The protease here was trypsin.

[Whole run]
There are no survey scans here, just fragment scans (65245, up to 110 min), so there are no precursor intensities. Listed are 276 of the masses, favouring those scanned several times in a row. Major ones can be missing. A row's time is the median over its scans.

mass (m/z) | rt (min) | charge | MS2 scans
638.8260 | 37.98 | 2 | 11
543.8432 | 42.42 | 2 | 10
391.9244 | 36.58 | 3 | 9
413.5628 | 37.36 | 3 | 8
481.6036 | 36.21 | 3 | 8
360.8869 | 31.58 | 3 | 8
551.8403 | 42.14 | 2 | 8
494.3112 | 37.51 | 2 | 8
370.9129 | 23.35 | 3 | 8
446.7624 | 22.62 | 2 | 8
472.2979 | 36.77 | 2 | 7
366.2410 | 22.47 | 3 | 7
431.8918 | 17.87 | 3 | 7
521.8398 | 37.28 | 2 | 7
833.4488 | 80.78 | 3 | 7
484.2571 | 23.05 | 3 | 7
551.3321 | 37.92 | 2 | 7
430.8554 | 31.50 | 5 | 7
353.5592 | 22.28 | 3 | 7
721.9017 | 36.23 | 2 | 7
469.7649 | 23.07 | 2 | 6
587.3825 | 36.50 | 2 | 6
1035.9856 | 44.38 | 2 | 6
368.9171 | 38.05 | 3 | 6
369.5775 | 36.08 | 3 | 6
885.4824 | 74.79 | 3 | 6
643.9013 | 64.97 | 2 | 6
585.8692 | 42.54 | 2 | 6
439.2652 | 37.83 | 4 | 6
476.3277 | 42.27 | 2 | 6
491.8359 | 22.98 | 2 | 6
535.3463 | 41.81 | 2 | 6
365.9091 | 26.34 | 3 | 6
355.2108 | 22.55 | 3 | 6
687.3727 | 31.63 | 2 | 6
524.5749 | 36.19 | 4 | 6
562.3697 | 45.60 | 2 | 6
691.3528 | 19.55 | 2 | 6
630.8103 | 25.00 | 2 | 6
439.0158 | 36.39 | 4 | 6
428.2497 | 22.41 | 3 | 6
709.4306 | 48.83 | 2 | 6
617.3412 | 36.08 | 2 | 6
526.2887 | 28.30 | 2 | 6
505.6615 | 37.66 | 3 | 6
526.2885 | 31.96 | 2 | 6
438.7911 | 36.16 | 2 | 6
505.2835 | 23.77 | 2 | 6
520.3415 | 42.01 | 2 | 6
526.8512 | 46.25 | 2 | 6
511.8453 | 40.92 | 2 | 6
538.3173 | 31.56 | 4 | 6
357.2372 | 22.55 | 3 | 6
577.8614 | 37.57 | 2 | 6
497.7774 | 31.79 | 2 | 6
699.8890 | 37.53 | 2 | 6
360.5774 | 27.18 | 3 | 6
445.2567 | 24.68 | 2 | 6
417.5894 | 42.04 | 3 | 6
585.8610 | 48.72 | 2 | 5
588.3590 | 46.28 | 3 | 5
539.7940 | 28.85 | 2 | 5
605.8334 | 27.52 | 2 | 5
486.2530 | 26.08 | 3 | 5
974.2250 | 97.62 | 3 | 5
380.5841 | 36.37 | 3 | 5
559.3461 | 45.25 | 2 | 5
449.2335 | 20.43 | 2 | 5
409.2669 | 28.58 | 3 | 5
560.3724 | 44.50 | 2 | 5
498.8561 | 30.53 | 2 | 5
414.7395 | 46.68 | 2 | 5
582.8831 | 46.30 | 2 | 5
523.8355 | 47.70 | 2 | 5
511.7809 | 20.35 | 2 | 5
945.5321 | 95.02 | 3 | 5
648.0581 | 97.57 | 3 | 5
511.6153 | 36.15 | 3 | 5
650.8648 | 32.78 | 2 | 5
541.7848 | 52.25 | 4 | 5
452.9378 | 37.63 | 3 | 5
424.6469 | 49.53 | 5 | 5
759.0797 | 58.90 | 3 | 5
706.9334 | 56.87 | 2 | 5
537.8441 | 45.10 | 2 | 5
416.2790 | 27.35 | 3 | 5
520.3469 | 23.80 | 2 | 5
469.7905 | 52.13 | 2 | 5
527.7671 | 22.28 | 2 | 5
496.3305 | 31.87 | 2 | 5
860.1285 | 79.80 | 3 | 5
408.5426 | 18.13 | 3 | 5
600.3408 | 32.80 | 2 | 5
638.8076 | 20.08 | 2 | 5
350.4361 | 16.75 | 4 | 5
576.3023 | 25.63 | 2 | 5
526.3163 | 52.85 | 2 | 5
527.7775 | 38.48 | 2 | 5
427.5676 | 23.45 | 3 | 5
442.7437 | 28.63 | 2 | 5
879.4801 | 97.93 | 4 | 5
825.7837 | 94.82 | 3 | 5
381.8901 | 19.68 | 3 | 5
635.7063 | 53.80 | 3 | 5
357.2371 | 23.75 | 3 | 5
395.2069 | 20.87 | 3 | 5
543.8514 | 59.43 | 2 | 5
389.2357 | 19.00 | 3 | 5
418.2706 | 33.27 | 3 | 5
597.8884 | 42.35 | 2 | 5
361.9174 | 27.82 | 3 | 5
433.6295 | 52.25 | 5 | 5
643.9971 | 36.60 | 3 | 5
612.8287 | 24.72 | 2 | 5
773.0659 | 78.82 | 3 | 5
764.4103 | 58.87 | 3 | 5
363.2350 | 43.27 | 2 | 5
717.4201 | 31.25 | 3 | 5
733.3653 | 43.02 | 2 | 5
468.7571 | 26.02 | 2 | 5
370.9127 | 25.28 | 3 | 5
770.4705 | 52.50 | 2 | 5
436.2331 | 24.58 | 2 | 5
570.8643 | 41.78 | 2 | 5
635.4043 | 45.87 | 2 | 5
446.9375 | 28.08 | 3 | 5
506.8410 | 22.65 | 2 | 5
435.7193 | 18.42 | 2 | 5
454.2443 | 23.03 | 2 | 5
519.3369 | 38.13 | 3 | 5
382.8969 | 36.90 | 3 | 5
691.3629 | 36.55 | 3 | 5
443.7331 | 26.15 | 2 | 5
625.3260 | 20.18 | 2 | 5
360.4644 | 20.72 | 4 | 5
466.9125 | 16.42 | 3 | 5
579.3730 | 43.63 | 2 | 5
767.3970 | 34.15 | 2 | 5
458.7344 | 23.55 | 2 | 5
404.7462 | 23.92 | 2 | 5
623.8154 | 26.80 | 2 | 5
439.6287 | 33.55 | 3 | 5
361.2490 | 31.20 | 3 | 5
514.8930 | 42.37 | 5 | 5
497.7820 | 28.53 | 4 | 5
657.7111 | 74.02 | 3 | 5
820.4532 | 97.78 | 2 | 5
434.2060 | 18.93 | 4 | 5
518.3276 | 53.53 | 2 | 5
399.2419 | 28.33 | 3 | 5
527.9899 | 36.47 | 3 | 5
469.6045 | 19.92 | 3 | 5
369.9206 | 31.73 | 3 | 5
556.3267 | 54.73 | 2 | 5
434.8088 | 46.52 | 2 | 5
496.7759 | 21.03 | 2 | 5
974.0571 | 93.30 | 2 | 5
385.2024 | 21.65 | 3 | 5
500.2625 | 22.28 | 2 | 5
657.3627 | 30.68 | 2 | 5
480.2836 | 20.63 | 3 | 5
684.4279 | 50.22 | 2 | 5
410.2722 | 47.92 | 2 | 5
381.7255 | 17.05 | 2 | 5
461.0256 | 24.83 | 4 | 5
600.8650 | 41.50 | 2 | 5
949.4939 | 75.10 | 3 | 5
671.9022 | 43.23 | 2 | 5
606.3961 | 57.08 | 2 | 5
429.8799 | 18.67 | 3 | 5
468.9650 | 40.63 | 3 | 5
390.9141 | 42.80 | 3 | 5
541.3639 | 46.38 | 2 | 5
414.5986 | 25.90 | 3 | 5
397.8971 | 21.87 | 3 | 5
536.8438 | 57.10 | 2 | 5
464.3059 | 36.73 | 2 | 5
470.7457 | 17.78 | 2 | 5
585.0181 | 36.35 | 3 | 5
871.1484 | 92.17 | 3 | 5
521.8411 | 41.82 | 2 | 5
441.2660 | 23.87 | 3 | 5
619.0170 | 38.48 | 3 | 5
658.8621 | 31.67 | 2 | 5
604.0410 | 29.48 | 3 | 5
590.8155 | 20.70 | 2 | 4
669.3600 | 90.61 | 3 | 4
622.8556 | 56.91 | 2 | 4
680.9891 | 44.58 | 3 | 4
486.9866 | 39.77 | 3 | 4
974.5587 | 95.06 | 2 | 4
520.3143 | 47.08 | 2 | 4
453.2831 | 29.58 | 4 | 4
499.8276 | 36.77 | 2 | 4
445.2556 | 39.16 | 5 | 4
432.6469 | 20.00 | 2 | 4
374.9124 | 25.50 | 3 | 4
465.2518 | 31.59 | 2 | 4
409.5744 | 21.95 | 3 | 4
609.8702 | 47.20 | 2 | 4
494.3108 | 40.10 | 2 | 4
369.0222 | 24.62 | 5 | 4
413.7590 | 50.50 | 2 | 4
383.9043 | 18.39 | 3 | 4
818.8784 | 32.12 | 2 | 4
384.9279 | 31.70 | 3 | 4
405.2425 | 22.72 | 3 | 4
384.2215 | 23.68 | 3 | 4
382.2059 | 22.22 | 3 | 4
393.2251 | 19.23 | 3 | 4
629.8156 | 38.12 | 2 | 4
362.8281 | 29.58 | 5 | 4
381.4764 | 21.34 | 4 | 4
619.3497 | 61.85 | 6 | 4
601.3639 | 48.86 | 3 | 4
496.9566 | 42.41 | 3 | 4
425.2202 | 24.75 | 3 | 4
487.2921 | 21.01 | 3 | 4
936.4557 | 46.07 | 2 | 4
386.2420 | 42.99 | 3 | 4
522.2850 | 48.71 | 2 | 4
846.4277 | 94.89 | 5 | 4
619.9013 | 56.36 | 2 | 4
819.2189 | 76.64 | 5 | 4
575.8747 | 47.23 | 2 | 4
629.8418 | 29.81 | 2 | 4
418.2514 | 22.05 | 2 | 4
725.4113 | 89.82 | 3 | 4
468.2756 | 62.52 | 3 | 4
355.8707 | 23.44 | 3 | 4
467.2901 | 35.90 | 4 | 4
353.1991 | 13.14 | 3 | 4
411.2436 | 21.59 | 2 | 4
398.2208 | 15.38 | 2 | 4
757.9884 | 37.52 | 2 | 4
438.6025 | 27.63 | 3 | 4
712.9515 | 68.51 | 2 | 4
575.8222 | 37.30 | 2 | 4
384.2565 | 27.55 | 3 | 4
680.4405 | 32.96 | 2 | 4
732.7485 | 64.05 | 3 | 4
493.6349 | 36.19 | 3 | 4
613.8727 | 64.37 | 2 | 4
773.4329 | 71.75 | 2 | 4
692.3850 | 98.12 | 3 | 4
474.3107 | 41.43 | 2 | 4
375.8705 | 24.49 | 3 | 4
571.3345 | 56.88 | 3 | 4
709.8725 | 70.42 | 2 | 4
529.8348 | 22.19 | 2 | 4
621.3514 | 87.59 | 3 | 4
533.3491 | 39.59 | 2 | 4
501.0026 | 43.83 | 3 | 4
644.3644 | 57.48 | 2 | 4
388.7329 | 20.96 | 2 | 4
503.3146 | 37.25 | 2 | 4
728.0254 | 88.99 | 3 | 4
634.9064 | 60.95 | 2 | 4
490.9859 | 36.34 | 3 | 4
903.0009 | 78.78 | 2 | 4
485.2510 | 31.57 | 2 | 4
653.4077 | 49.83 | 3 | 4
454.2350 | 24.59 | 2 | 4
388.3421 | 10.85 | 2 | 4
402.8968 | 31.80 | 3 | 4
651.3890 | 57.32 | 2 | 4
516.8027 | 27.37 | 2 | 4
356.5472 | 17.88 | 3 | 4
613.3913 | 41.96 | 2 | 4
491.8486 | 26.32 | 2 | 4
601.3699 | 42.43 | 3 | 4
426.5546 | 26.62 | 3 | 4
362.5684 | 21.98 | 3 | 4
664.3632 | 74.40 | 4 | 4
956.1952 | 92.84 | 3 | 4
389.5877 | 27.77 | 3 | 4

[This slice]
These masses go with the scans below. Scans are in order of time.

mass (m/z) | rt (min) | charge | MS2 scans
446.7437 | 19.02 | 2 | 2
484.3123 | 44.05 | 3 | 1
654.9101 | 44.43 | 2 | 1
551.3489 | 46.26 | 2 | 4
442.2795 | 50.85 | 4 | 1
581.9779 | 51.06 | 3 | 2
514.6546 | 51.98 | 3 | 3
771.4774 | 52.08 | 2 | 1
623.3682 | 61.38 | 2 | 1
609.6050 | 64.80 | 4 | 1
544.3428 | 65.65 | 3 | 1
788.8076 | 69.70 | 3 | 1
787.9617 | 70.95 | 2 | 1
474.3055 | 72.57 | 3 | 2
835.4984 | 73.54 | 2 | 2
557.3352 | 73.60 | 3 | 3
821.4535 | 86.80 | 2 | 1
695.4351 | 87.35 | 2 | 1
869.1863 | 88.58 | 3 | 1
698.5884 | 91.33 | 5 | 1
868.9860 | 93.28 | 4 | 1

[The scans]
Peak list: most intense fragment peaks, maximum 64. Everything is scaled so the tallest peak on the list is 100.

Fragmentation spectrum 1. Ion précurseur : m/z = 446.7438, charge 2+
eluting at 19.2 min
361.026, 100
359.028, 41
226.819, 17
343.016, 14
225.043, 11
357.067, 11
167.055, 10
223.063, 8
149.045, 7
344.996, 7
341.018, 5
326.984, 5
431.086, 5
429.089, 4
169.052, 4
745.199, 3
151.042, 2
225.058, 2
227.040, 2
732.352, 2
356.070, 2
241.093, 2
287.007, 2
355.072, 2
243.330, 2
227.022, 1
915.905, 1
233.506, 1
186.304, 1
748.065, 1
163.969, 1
Possible sequences: no confident match

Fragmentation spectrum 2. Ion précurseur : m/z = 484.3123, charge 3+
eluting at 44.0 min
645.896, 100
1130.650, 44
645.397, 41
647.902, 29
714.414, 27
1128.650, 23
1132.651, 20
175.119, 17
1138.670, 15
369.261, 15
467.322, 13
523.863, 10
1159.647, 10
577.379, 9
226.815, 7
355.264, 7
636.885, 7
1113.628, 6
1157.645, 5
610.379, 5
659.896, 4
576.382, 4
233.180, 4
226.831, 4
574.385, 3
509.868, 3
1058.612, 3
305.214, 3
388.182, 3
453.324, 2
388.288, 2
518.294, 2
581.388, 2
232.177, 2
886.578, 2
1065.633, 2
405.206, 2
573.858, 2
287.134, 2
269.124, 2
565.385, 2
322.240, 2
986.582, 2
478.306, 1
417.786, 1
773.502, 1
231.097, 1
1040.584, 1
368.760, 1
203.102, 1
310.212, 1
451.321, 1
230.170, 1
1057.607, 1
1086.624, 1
Possible sequences:
#1 [TMTpro]-K[TMTpro]PVITER (0.99)
Peak annotations:
m/z 175.119: y1
m/z 287.134: y2-NH3
m/z 305.214: tag ion
m/z 310.212: internal PVI
m/z 369.261: b1++
m/z 388.182: y3-NH3
m/z 405.206: y3
m/z 417.786: b2++
m/z 467.322: b3++
m/z 478.306: p-H2O+++
m/z 518.294: y4
m/z 523.863: b4++
m/z 565.385: b5-H2O++
m/z 574.385: b5++
m/z 714.414: y6

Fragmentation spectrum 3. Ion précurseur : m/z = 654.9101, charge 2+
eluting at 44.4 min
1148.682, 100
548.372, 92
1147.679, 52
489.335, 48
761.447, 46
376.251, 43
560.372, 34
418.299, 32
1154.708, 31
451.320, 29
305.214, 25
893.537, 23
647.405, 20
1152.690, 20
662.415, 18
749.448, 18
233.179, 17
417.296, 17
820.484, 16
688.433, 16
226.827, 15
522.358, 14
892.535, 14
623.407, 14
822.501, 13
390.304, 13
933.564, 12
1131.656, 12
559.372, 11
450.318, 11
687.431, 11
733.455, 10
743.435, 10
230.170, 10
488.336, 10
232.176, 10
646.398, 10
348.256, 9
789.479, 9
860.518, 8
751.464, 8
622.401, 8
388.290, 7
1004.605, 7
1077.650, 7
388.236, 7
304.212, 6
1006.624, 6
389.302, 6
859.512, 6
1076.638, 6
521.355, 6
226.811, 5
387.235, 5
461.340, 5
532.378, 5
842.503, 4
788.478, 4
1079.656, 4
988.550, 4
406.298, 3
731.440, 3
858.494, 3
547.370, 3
Possible sequences:
#1 [TMTpro]-ALASNPK[TMTpro] (0.99)
Peak annotations:
m/z 305.214: tag ion
m/z 348.256: a1
m/z 376.251: b1
m/z 451.320: y1
m/z 461.340: a2
m/z 489.335: b2
m/z 532.378: a3
m/z 548.372: y2
m/z 560.372: b3
m/z 646.398: p-NH3++
m/z 647.405: b4
m/z 662.415: y3
m/z 731.440: y4-H2O
m/z 733.455: a5
m/z 743.435: b5-H2O
m/z 749.448: y4
m/z 761.447: b5
m/z 820.484: y5
m/z 858.494: b6
m/z 933.564: y6

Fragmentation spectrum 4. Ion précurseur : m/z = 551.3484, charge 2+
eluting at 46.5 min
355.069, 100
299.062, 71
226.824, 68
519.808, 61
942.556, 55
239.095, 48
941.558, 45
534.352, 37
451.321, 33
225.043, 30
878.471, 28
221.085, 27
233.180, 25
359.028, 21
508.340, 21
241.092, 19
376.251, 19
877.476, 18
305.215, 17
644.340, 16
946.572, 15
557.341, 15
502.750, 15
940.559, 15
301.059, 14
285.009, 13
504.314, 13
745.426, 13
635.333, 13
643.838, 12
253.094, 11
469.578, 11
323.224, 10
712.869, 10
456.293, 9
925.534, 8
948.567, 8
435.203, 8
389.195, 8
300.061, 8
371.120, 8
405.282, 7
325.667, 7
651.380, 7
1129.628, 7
Possible sequences: not identified

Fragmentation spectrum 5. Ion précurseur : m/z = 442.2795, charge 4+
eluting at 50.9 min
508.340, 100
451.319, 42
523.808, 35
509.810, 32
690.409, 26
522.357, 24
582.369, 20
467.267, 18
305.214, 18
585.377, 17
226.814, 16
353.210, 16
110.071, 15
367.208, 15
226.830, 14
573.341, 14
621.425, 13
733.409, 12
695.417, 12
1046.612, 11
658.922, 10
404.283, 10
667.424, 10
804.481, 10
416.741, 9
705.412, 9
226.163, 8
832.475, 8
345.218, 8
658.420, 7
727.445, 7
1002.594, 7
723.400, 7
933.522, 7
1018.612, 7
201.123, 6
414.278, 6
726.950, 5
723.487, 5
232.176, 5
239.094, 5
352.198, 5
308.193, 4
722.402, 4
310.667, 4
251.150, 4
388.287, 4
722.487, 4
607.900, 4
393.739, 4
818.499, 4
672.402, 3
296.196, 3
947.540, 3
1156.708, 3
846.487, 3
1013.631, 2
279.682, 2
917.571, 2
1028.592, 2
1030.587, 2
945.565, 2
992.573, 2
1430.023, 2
Possible sequences:
#1 VTIHTARPGIVIGK[TMTpro] (0.99)
Peak annotations:
m/z 110.071: immonium H
m/z 201.123: b2
m/z 226.163: y1++
m/z 251.150: internal IH
m/z 296.196: b3-H2O
m/z 305.214: tag ion
m/z 352.198: internal TIH
m/z 451.319: y1
m/z 467.267: b9++
m/z 508.340: y2
m/z 523.808: b10++
m/z 573.341: b11++
m/z 607.900: y9++
m/z 621.425: y3
m/z 658.420: y10++
m/z 658.922: y10++ iso1
m/z 726.950: y11++
m/z 727.445: y11++ iso1
m/z 933.522: b9
m/z 1018.612: a10
m/z 1028.592: b10-H2O
m/z 1046.612: b10

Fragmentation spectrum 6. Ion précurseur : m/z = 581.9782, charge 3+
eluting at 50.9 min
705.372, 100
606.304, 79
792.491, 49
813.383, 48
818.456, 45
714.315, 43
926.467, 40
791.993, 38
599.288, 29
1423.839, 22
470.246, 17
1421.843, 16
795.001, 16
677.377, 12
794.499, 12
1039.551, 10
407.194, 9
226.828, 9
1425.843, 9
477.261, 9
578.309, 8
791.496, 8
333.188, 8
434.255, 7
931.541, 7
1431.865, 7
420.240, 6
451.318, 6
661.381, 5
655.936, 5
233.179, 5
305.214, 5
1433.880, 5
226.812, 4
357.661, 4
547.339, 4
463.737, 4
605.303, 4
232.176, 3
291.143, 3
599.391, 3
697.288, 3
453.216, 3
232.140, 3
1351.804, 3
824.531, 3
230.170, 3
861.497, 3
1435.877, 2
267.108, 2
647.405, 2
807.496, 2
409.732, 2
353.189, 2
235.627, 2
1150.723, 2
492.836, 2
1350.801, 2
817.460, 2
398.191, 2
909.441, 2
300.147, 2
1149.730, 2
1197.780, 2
Possible sequences:
#1 [TMTpro]-DGEVIIVDEHTGR (0.99)
Peak annotations:
m/z 232.140: y2
m/z 235.627: y4++
m/z 267.108: internal EH
m/z 291.143: y5-H2O++
m/z 300.147: y5++
m/z 305.214: tag ion
m/z 333.188: y3
m/z 357.661: y6++
m/z 398.191: y7-H2O++
m/z 407.194: y7++
m/z 420.240: b1
m/z 453.216: y4-NH3
m/z 463.737: y8++
m/z 470.246: y4
m/z 477.261: b2
m/z 578.309: a3
m/z 599.288: y5
m/z 606.304: b3
m/z 677.377: a4
m/z 697.288: y6-NH3
m/z 705.372: b4
m/z 714.315: y6
m/z 813.383: y7
m/z 818.456: b5
m/z 909.441: y8-NH3
m/z 926.467: y8
m/z 931.541: b6
m/z 1039.551: y9

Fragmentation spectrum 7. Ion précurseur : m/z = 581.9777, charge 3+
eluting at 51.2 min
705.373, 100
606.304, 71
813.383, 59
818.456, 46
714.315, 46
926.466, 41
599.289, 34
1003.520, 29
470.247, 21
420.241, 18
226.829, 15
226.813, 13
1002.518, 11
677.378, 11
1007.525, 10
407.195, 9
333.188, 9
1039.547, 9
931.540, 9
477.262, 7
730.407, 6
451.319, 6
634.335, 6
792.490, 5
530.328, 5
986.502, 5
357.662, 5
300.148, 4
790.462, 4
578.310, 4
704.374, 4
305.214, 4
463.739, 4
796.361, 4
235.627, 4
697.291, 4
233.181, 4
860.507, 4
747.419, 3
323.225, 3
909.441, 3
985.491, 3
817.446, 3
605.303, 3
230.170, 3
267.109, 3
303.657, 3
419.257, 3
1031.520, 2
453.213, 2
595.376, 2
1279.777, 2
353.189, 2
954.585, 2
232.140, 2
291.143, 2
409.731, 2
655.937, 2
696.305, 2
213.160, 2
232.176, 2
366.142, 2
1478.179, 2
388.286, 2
The same precursor as scan 6 and at about the same time. Shared peaks include that scan's y5++, y6, y6++, y7, y7++, y8, y8++ and y9.
Possible sequences:
#1 [TMTpro]-DGEVIIVDEHTGR (0.99)
Peak annotations:
m/z 213.160: internal VI
m/z 232.140: y2
m/z 235.627: y4++
m/z 267.109: internal EH
m/z 291.143: y5-H2O++
m/z 300.148: y5++
m/z 305.214: tag ion
m/z 333.188: y3
m/z 357.662: y6++
m/z 407.195: y7++
m/z 420.241: b1
m/z 463.739: y8++
m/z 470.247: y4
m/z 477.262: b2
m/z 578.310: a3
m/z 599.289: y5
m/z 606.304: b3
m/z 634.335: y11++
m/z 677.378: a4
m/z 696.305: y6-H2O
m/z 697.291: y6-NH3
m/z 705.373: b4
m/z 714.315: y6
m/z 790.462: a5
m/z 796.361: y7-NH3
m/z 813.383: y7
m/z 818.456: b5
m/z 909.441: y8-NH3
m/z 926.466: y8
m/z 931.540: b6
m/z 1039.547: y9

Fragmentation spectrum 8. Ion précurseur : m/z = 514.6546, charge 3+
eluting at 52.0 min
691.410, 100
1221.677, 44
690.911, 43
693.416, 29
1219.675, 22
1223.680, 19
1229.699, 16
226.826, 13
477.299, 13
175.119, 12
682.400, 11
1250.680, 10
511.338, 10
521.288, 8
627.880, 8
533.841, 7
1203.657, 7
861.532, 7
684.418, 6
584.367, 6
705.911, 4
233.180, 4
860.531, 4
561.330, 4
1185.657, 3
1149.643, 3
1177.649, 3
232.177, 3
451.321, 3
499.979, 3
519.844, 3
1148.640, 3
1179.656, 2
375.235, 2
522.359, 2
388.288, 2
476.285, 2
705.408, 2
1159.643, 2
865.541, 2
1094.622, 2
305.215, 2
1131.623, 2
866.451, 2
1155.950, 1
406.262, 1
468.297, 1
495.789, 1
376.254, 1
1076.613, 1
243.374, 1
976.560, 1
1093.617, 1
Possible sequences:
#1 [TMTpro]-TDK[TMTpro]LTSLR (0.99)
Peak annotations:
m/z 175.119: y1
m/z 305.215: tag ion
m/z 375.235: y3
m/z 406.262: b1
m/z 468.297: b3-H2O++
m/z 476.285: y4
m/z 477.299: b3++
m/z 511.338: y6++
m/z 521.288: b2
m/z 533.841: b4++
m/z 584.367: b5++
m/z 627.880: b6++
m/z 684.418: b7++

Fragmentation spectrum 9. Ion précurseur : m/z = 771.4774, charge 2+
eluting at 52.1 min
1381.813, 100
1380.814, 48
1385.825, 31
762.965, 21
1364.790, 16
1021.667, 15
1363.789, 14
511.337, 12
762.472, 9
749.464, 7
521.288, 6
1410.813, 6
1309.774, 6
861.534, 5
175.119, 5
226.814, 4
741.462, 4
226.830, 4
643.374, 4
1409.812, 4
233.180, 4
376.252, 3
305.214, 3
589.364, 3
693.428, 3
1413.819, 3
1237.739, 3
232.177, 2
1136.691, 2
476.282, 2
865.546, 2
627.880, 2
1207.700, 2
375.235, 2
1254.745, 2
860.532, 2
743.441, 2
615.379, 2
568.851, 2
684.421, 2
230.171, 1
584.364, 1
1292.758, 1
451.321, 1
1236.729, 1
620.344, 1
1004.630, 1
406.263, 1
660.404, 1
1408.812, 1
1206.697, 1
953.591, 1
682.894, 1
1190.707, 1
The same neutral mass as scan 8, in a different charge state and at about the same time. The peaks in common include that scan's b2, b5++, b6++, b7++, y1, y3, y4 and y6++.
Possible sequences:
#1 [TMTpro]-TDK[TMTpro]LTSLR (0.99)
Peak annotations:
m/z 175.119: y1
m/z 305.214: tag ion
m/z 375.235: y3
m/z 406.263: b1
m/z 476.282: y4
m/z 511.337: y6++
m/z 521.288: b2
m/z 568.851: y7++
m/z 584.364: b5++
m/z 589.364: y5
m/z 627.880: b6++
m/z 684.421: b7++
m/z 762.472: p-H2O++
m/z 762.965: p-NH3++
m/z 953.591: b3
m/z 1021.667: y6
m/z 1136.691: y7
m/z 1254.745: b6

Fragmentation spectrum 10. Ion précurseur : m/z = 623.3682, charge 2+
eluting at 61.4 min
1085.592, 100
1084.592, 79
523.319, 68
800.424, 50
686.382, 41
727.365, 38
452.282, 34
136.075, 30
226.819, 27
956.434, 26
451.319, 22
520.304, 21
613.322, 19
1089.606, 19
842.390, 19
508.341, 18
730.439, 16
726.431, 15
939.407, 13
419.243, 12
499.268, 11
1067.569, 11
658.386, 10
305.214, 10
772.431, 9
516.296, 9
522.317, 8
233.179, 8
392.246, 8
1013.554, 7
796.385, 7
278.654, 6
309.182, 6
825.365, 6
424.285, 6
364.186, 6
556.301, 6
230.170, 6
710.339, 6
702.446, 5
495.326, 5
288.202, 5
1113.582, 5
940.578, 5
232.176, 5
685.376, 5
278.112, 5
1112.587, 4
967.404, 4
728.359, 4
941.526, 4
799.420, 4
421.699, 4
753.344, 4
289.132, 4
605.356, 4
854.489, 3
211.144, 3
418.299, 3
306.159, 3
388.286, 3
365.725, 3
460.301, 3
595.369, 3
Possible sequences:
#1 [TMTpro]-SQPLPLMR (0.90)
Peak annotations:
m/z 289.132: y2-NH3
m/z 305.214: tag ion
m/z 306.159: y2
m/z 392.246: b1
m/z 419.243: y3
m/z 499.268: y4-NH3
m/z 516.296: y4
m/z 520.304: b2
m/z 702.446: a4
m/z 726.431: y6
m/z 730.439: b4
m/z 854.489: y7
m/z 940.578: b6

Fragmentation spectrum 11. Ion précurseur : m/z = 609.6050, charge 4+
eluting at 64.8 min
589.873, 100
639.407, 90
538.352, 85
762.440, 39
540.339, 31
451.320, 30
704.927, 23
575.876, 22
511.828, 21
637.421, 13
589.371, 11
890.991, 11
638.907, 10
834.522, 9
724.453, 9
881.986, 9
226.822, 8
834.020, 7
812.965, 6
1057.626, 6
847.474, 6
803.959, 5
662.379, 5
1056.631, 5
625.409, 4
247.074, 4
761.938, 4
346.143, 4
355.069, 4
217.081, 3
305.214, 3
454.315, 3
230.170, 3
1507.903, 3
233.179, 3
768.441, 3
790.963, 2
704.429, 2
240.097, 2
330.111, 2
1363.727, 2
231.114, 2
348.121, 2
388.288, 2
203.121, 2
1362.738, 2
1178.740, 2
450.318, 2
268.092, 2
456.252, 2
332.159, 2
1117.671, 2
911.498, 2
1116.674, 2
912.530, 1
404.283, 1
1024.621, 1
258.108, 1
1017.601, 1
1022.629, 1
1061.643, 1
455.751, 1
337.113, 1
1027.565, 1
Possible sequences:
#1 [TMTpro]-K[TMTpro]GLDGVVMDTSSVSK[TMTpro] (0.99)
Peak annotations:
m/z 203.121: internal VM-CO
m/z 217.081: internal DT
m/z 231.114: internal VM
m/z 247.074: internal MD
m/z 305.214: tag ion
m/z 330.111: internal MDT-H2O
m/z 346.143: internal VMD
m/z 348.121: internal MDT
m/z 451.320: y1
m/z 454.315: b3++
m/z 511.828: b4++
m/z 538.352: y2
m/z 540.339: b5++
m/z 589.873: b6++
m/z 637.421: y3
m/z 639.407: b7++
m/z 704.927: b8++
m/z 724.453: y4
m/z 762.440: b9++
m/z 803.959: b10-H2O++
m/z 812.965: b10++
m/z 847.474: b11-H2O++
m/z 890.991: b12-H2O++
m/z 912.530: y6
m/z 1027.565: y7
m/z 1178.740: b6

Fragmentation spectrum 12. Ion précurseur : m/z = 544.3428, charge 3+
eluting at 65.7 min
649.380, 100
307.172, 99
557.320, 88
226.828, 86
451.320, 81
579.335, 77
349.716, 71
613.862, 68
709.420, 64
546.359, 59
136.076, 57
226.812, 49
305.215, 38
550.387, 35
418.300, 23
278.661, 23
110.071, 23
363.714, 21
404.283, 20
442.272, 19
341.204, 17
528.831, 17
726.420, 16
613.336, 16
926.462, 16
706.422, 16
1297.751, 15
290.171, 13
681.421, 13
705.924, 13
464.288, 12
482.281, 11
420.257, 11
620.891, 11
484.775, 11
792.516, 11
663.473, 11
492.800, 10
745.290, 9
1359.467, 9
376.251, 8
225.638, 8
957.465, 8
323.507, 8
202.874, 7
Possible sequences:
#1 [TMTpro]-HNGIIELVK[TMTpro] (0.99)
Peak annotations:
m/z 110.071: immonium H
m/z 278.661: b2++
m/z 305.215: tag ion
m/z 307.172: b3++
m/z 363.714: b4++
m/z 420.257: b5++
m/z 442.272: b1
m/z 451.320: y1
m/z 484.775: b6++
m/z 550.387: y2
m/z 613.336: b3
m/z 663.473: y3
m/z 726.420: b4
m/z 792.516: y4

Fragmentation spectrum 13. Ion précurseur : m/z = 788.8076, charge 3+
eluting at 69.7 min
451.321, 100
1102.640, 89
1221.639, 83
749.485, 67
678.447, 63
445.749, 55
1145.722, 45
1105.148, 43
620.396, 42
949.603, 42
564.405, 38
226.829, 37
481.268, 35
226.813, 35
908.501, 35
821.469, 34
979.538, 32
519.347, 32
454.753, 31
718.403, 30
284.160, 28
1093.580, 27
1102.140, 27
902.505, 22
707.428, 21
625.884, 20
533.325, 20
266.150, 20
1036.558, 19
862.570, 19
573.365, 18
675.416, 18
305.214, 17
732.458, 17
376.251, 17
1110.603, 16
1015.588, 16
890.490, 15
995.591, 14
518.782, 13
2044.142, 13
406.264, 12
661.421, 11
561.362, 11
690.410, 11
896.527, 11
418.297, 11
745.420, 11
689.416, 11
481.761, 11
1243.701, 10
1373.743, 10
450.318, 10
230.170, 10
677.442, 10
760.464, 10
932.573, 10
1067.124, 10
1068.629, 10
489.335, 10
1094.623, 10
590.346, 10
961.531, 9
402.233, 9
Possible sequences:
#1 [TMTpro]-ALAK[TMTpro]EEVLGNSAVIVSR (0.90)
Peak annotations:
m/z 305.214: tag ion
m/z 376.251: b1
m/z 489.335: b2
m/z 561.362: b5++
m/z 573.365: y5
m/z 625.884: b6++
m/z 675.416: b7++
m/z 760.464: b9++
m/z 896.527: b12++
m/z 902.505: y9
m/z 1015.588: y10
m/z 1243.701: y12

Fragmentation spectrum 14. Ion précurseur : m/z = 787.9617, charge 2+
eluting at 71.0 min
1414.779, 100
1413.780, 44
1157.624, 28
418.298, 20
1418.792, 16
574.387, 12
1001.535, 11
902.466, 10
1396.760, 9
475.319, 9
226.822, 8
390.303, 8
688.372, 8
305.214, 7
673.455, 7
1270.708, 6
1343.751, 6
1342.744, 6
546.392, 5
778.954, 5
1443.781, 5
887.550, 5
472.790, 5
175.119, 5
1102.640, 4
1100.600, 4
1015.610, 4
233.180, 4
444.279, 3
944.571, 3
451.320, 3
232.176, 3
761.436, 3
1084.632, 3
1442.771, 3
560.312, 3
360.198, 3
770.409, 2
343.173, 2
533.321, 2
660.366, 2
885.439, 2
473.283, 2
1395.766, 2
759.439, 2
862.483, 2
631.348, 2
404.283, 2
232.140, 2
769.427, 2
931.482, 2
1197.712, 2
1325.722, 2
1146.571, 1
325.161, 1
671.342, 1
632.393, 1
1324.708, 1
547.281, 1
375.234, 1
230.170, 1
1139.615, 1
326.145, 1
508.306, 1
Possible sequences:
#1 [TMTpro]-LGVVDVGASLQGR (0.99)
Peak annotations:
m/z 175.119: y1
m/z 232.140: y2
m/z 305.214: tag ion
m/z 343.173: y3-NH3
m/z 360.198: y3
m/z 390.303: a1
m/z 418.298: b1
m/z 473.283: y4
m/z 475.319: b2
m/z 546.392: a3
m/z 560.312: y5
m/z 574.387: b3
m/z 631.348: y6
m/z 671.342: y7-NH3
m/z 673.455: b4
m/z 688.372: y7
m/z 769.427: y8-H2O
m/z 770.409: y8-NH3
m/z 778.954: p-H2O++
m/z 885.439: y9-NH3
m/z 887.550: b6
m/z 902.466: y9
m/z 944.571: b7
m/z 1001.535: y10
m/z 1015.610: b8
m/z 1084.632: b9-H2O
m/z 1100.600: y11
m/z 1102.640: b9
m/z 1139.615: y12-H2O
m/z 1157.624: y12
m/z 1197.712: b10-H2O
Looks chimeric with: [TMTpro]-VEVETPEENTGDVIGDLSR (3+, m/z 788.40): y3 375.234, b2 533.321, y5 547.281, b3 632.393, y6 660.366, y7 759.439, b4 761.436, b5 862.483, y9 931.482, y11 1146.571

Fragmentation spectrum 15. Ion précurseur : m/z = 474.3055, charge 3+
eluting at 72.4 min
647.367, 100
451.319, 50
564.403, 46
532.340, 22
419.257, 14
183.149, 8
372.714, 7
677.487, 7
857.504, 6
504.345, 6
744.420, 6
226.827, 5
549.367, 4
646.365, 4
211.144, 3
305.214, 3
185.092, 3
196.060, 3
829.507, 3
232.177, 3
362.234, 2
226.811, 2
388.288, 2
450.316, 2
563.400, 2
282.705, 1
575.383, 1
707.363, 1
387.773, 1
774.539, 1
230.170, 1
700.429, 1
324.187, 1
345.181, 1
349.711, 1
Possible sequences:
#1 [TMTpro]-GGLDPLLK[TMTpro] (0.99)
Peak annotations:
m/z 183.149: internal PL-CO
m/z 211.144: internal PL
m/z 282.705: y2++
m/z 305.214: tag ion
m/z 362.234: b1
m/z 387.773: y4++
m/z 419.257: b2
m/z 451.319: y1
m/z 504.345: a3
m/z 532.340: b3
m/z 564.403: y2
m/z 647.367: b4
m/z 677.487: y3
m/z 744.420: b5
m/z 774.539: y4
m/z 829.507: a6
m/z 857.504: b6

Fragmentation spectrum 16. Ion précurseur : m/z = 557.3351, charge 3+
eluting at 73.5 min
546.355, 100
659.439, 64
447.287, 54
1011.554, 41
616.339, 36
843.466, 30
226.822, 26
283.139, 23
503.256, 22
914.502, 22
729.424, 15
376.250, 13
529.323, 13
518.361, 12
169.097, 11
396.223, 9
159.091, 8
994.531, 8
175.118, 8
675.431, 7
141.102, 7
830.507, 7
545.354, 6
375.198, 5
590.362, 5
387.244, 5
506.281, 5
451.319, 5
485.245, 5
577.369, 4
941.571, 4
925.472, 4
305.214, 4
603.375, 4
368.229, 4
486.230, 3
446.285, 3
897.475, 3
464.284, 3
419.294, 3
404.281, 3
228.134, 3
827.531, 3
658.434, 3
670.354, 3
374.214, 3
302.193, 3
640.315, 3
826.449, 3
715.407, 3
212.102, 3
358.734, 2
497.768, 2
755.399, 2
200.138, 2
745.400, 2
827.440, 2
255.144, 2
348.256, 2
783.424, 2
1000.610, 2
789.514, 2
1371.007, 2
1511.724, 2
Possible sequences:
#1 [TMTpro]-AAVLPANLIQAQ[Deamidated]R (0.80)
#2 [TMTpro]-AAVLPANLIQ[Deamidated]AQR (0.20)
The peaks do not settle the modification site.
Peak annotations (first sequence):
m/z 141.102: internal PA-CO
m/z 169.097: internal PA
m/z 175.118: y1
m/z 200.138: internal NL-CO
m/z 228.134: internal NL
m/z 283.139: internal PAN
m/z 305.214: tag ion
m/z 348.256: a1
m/z 375.198: y3
m/z 376.250: b1
m/z 396.223: internal LPAN
m/z 419.294: a2
m/z 447.287: b2
m/z 485.245: y4-H2O
m/z 486.230: y4-NH3
m/z 497.768: y9-NH3++
m/z 503.256: y4
m/z 506.281: y9++
m/z 518.361: a3
m/z 546.355: b3
m/z 616.339: y5
m/z 659.439: b4
m/z 729.424: y6
m/z 827.531: b6
m/z 843.466: y7
m/z 897.475: y8-NH3
m/z 914.502: y8
m/z 941.571: b7
m/z 994.531: y9-NH3
m/z 1011.554: y9

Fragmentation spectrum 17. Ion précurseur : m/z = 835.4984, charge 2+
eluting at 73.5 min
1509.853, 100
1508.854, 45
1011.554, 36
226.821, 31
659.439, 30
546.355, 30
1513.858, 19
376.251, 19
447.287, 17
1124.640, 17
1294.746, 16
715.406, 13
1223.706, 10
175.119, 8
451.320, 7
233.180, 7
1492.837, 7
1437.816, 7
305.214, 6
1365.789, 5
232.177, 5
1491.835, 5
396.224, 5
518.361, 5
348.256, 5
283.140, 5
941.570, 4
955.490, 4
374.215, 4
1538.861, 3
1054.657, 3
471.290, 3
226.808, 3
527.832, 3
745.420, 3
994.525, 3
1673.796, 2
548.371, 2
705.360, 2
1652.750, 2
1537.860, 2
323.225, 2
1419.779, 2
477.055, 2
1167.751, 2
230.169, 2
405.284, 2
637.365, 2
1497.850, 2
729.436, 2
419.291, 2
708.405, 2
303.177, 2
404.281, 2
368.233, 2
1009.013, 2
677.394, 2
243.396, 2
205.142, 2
Possible sequences:
#1 [TMTpro]-AAVLPANLIQ[Deamidated]AQR (0.98)
Peak annotations:
m/z 175.119: y1
m/z 283.140: internal PAN
m/z 303.177: y2
m/z 305.214: tag ion
m/z 348.256: a1
m/z 374.215: y3
m/z 376.251: b1
m/z 396.224: internal LPAN
m/z 419.291: a2
m/z 447.287: b2
m/z 518.361: a3
m/z 546.355: b3
m/z 659.439: b4
m/z 941.570: b7
m/z 994.525: y9-NH3
m/z 1011.554: y9
m/z 1054.657: b8
m/z 1124.640: y10
m/z 1223.706: y11
m/z 1294.746: y12

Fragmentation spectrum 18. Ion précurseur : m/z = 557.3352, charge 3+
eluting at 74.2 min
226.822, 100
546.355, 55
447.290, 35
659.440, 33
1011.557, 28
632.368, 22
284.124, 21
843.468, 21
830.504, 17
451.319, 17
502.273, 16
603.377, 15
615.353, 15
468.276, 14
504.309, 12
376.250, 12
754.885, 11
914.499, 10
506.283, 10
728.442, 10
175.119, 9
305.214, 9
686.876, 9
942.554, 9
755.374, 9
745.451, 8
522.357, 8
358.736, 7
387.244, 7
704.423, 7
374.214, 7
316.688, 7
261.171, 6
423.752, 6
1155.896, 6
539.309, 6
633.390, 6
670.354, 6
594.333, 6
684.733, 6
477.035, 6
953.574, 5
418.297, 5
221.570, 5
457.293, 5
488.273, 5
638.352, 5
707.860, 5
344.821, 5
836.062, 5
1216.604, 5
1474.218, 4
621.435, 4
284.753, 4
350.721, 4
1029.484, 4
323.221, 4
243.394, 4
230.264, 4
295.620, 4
The same neutral mass as scan 17, at another charge. A modification may sit on another residue here, which would move the fragments between the two sites. The peaks in common include that scan's b1, b2, b3, b4, y1, y3 and y9.
Possible sequences:
#1 [TMTpro]-AAVLPAN[Deamidated]LIQAQR (0.99)
Peak annotations:
m/z 175.119: y1
m/z 284.124: internal PAN[Deamidated]
m/z 305.214: tag ion
m/z 374.214: y3
m/z 376.250: b1
m/z 447.290: b2
m/z 502.273: y4
m/z 506.283: y9++
m/z 546.355: b3
m/z 615.353: y5
m/z 638.352: internal PAN[Deamidated]LIQ
m/z 659.440: b4
m/z 728.442: y6
m/z 843.468: y7
m/z 914.499: y8
m/z 942.554: b7
m/z 1011.557: y9

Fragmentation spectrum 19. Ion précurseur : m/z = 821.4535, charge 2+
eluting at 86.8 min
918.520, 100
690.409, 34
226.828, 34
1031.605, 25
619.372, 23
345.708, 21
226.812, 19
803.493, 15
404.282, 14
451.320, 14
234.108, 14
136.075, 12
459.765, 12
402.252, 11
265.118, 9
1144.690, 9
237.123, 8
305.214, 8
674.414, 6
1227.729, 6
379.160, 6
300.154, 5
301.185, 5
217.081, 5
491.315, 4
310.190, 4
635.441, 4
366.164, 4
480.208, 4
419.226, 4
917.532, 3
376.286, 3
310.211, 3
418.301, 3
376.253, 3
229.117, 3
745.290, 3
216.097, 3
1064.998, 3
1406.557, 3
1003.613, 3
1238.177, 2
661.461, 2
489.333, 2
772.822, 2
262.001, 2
Possible sequences:
#1 [TMTpro]-VSQALDILTYTN (0.99)
Peak annotations:
m/z 136.075: immonium Y
m/z 216.097: y2-H2O
m/z 217.081: y2-NH3
m/z 229.117: internal LD
m/z 234.108: y2
m/z 237.123: internal TY-CO
m/z 265.118: internal TY
m/z 300.154: internal ALD
m/z 305.214: tag ion
m/z 366.164: internal TYT
m/z 376.286: a1
m/z 379.160: y3-H2O
m/z 404.282: b1
m/z 480.208: y4-H2O
m/z 491.315: b2
m/z 619.372: b3
m/z 690.409: b4
m/z 803.493: b5
m/z 918.520: b6
m/z 1003.613: a7
m/z 1031.605: b7
m/z 1144.690: b8
m/z 1227.729: b9-H2O

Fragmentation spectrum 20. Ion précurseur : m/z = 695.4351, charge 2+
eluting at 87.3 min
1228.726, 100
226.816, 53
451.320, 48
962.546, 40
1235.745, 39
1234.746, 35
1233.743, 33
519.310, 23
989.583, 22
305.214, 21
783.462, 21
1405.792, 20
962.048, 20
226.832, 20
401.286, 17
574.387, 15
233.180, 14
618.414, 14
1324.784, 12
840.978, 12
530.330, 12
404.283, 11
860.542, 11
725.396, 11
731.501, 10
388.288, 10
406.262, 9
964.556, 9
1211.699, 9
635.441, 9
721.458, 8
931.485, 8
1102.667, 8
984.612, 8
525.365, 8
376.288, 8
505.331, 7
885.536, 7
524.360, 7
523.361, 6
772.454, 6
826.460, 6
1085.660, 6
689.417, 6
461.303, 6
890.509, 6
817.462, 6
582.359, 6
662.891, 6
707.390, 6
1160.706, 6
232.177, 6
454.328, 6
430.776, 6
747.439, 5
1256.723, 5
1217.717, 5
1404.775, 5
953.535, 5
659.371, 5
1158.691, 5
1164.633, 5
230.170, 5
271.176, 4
Possible sequences:
#1 [TMTpro]-TVLIQ[Deamidated]ELIR (0.99)
Peak annotations:
m/z 271.176: y2-NH3
m/z 305.214: tag ion
m/z 401.286: y3
m/z 406.262: b1
m/z 505.331: b2
m/z 530.330: y4
m/z 618.414: b3
m/z 659.371: y5
m/z 731.501: b4
m/z 772.454: y6
m/z 860.542: b5
m/z 885.536: y7
m/z 984.612: y8
m/z 989.583: b6
m/z 1102.667: b7

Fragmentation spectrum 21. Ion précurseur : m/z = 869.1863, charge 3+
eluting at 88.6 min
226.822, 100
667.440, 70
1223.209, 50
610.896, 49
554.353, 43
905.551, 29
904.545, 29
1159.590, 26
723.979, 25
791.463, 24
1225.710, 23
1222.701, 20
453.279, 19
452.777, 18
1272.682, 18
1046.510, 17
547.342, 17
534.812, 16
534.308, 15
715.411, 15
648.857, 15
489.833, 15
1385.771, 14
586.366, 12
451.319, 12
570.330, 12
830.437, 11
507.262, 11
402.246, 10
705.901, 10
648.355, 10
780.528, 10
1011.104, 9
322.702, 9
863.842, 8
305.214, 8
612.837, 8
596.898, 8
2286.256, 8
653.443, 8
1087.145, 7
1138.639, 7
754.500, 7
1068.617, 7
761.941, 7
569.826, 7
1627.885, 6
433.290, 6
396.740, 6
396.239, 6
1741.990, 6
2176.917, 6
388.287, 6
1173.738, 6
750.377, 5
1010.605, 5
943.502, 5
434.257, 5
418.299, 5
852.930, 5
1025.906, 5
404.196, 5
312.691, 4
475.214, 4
Possible sequences:
#1 [TMTpro]-QK[TMTpro]LELLILSEDEAILNR (0.99)
Peak annotations:
m/z 305.214: tag ion
m/z 402.246: y3
m/z 433.290: b2++
m/z 489.833: b3++
m/z 554.353: b4++
m/z 586.366: y5
m/z 610.896: b5++
m/z 667.440: b6++
m/z 715.411: y6
m/z 723.979: b7++
m/z 780.528: b8++
m/z 830.437: y7
m/z 1010.605: b12++
m/z 1011.104: b12++ iso1
m/z 1046.510: y9
m/z 1087.145: y16++
m/z 1159.590: y10
m/z 1272.682: y11
m/z 1385.771: y12
m/z 1627.885: y14

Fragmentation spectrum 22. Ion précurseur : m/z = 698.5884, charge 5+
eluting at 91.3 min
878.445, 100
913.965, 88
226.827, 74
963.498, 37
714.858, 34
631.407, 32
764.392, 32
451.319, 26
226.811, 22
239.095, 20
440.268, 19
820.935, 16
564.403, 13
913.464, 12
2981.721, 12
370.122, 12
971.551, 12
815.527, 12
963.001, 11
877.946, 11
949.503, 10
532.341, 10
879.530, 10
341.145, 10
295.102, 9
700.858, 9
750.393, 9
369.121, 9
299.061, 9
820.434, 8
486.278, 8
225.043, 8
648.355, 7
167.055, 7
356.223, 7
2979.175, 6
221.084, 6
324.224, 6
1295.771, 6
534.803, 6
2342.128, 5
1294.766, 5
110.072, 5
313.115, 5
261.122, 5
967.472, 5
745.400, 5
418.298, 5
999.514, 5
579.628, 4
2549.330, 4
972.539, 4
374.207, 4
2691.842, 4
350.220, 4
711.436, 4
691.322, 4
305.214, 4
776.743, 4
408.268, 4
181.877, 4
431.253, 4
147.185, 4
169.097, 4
Possible sequences:
#1 [TMTpro]-LNVPENPIIPYIEGDGIGVDVTPAM[Oxidation]LK[TMTpro] (0.90)
Peak annotations:
m/z 305.214: tag ion
m/z 324.224: y3-CH4SO++
m/z 356.223: y3++
m/z 408.268: y5-CH4SO++
m/z 418.298: b1
m/z 440.268: y5++
m/z 451.319: y1
m/z 532.341: b2
m/z 564.403: y2
m/z 631.407: b3
m/z 711.436: y3
m/z 815.527: y5-CH4SO
m/z 879.530: y5
m/z 971.551: b6
m/z 1294.766: b9
m/z 1295.771: b9 iso1

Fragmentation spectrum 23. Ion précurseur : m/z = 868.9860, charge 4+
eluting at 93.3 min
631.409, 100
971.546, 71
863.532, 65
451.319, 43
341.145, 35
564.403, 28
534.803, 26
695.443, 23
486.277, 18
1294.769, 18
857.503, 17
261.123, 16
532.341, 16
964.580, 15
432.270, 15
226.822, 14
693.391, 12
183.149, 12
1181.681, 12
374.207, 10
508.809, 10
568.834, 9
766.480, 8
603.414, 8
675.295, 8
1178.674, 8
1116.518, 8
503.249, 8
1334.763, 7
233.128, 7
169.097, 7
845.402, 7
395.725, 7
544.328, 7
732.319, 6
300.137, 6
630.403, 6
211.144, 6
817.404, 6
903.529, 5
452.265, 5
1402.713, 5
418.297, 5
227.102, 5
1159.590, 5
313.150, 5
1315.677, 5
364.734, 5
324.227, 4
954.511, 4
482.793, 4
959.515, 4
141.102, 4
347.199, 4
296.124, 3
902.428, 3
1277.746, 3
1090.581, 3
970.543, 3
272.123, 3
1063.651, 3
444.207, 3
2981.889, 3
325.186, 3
Relative to scan 22, this peptide measures about 15.99 Da lighter. Recurring here: scan 22's b1, b2, b3, b6, b9, y1 and y2. Moved by the same mass, divided by the ion's charge: that scan's y3 to 695.443, y5 to 863.532, y5++ to 432.270.
Possible sequences:
#1 [TMTpro]-LNVPENPIIPYIEGDGIGVDVTPAMLK[TMTpro] (0.99)
Peak annotations:
m/z 141.102: internal PA-CO
m/z 169.097: internal PA
m/z 183.149: internal PI-CO
m/z 211.144: internal PI
m/z 227.102: internal PE
m/z 233.128: internal PY-CO
m/z 261.123: internal PY
m/z 272.123: internal GVD
m/z 300.137: internal PAM
m/z 324.227: internal PII
m/z 325.186: internal NPI
m/z 341.145: internal PEN
m/z 374.207: internal IPY
m/z 418.297: b1
m/z 432.270: y5++
m/z 451.319: y1
m/z 482.793: y6++
m/z 503.249: internal PYIE
m/z 532.341: b2
m/z 564.403: y2
m/z 603.414: a3
m/z 631.409: b3
m/z 675.295: internal PYIEGD
m/z 695.443: y3
m/z 766.480: y4
m/z 857.503: b5
m/z 863.532: y5
m/z 954.511: b6-NH3
m/z 964.580: y6
m/z 971.546: b6
m/z 1063.651: y7
m/z 1178.674: y8
m/z 1181.681: b8
m/z 1277.746: y9
m/z 1294.769: b9
m/z 1334.763: y10

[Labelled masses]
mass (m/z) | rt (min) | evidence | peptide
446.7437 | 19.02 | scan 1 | unknown
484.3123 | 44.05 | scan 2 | [TMTpro]-K[TMTpro]PVITER
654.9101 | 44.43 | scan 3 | [TMTpro]-ALASNPK[TMTpro]
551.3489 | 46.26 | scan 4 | unknown
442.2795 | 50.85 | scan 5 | VTIHTARPGIVIGK[TMTpro]
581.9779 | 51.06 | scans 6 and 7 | [TMTpro]-DGEVIIVDEHTGR
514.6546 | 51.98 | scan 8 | [TMTpro]-TDK[TMTpro]LTSLR
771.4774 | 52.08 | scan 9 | [TMTpro]-TDK[TMTpro]LTSLR
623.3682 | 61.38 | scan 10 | [TMTpro]-SQPLPLMR
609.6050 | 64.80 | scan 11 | [TMTpro]-K[TMTpro]GLDGVVMDTSSVSK[TMTpro]
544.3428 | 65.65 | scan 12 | [TMTpro]-HNGIIELVK[TMTpro]
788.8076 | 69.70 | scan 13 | [TMTpro]-ALAK[TMTpro]EEVLGNSAVIVSR
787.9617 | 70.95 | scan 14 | [TMTpro]-LGVVDVGASLQGR
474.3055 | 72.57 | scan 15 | [TMTpro]-GGLDPLLK[TMTpro]
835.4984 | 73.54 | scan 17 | [TMTpro]-AAVLPANLIQ[Deamidated]AQR
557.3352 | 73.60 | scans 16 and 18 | [TMTpro]-AAVLPAN[Deamidated]LIQAQR
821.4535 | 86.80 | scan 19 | [TMTpro]-VSQALDILTYTN
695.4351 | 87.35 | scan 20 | [TMTpro]-TVLIQ[Deamidated]ELIR
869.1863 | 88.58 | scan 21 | [TMTpro]-QK[TMTpro]LELLILSEDEAILNR
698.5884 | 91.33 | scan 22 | [TMTpro]-LNVPENPIIPYIEGDGIGVDVTPAM[Oxidation]LK[TMTpro]
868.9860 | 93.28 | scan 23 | [TMTpro]-LNVPENPIIPYIEGDGIGVDVTPAMLK[TMTpro]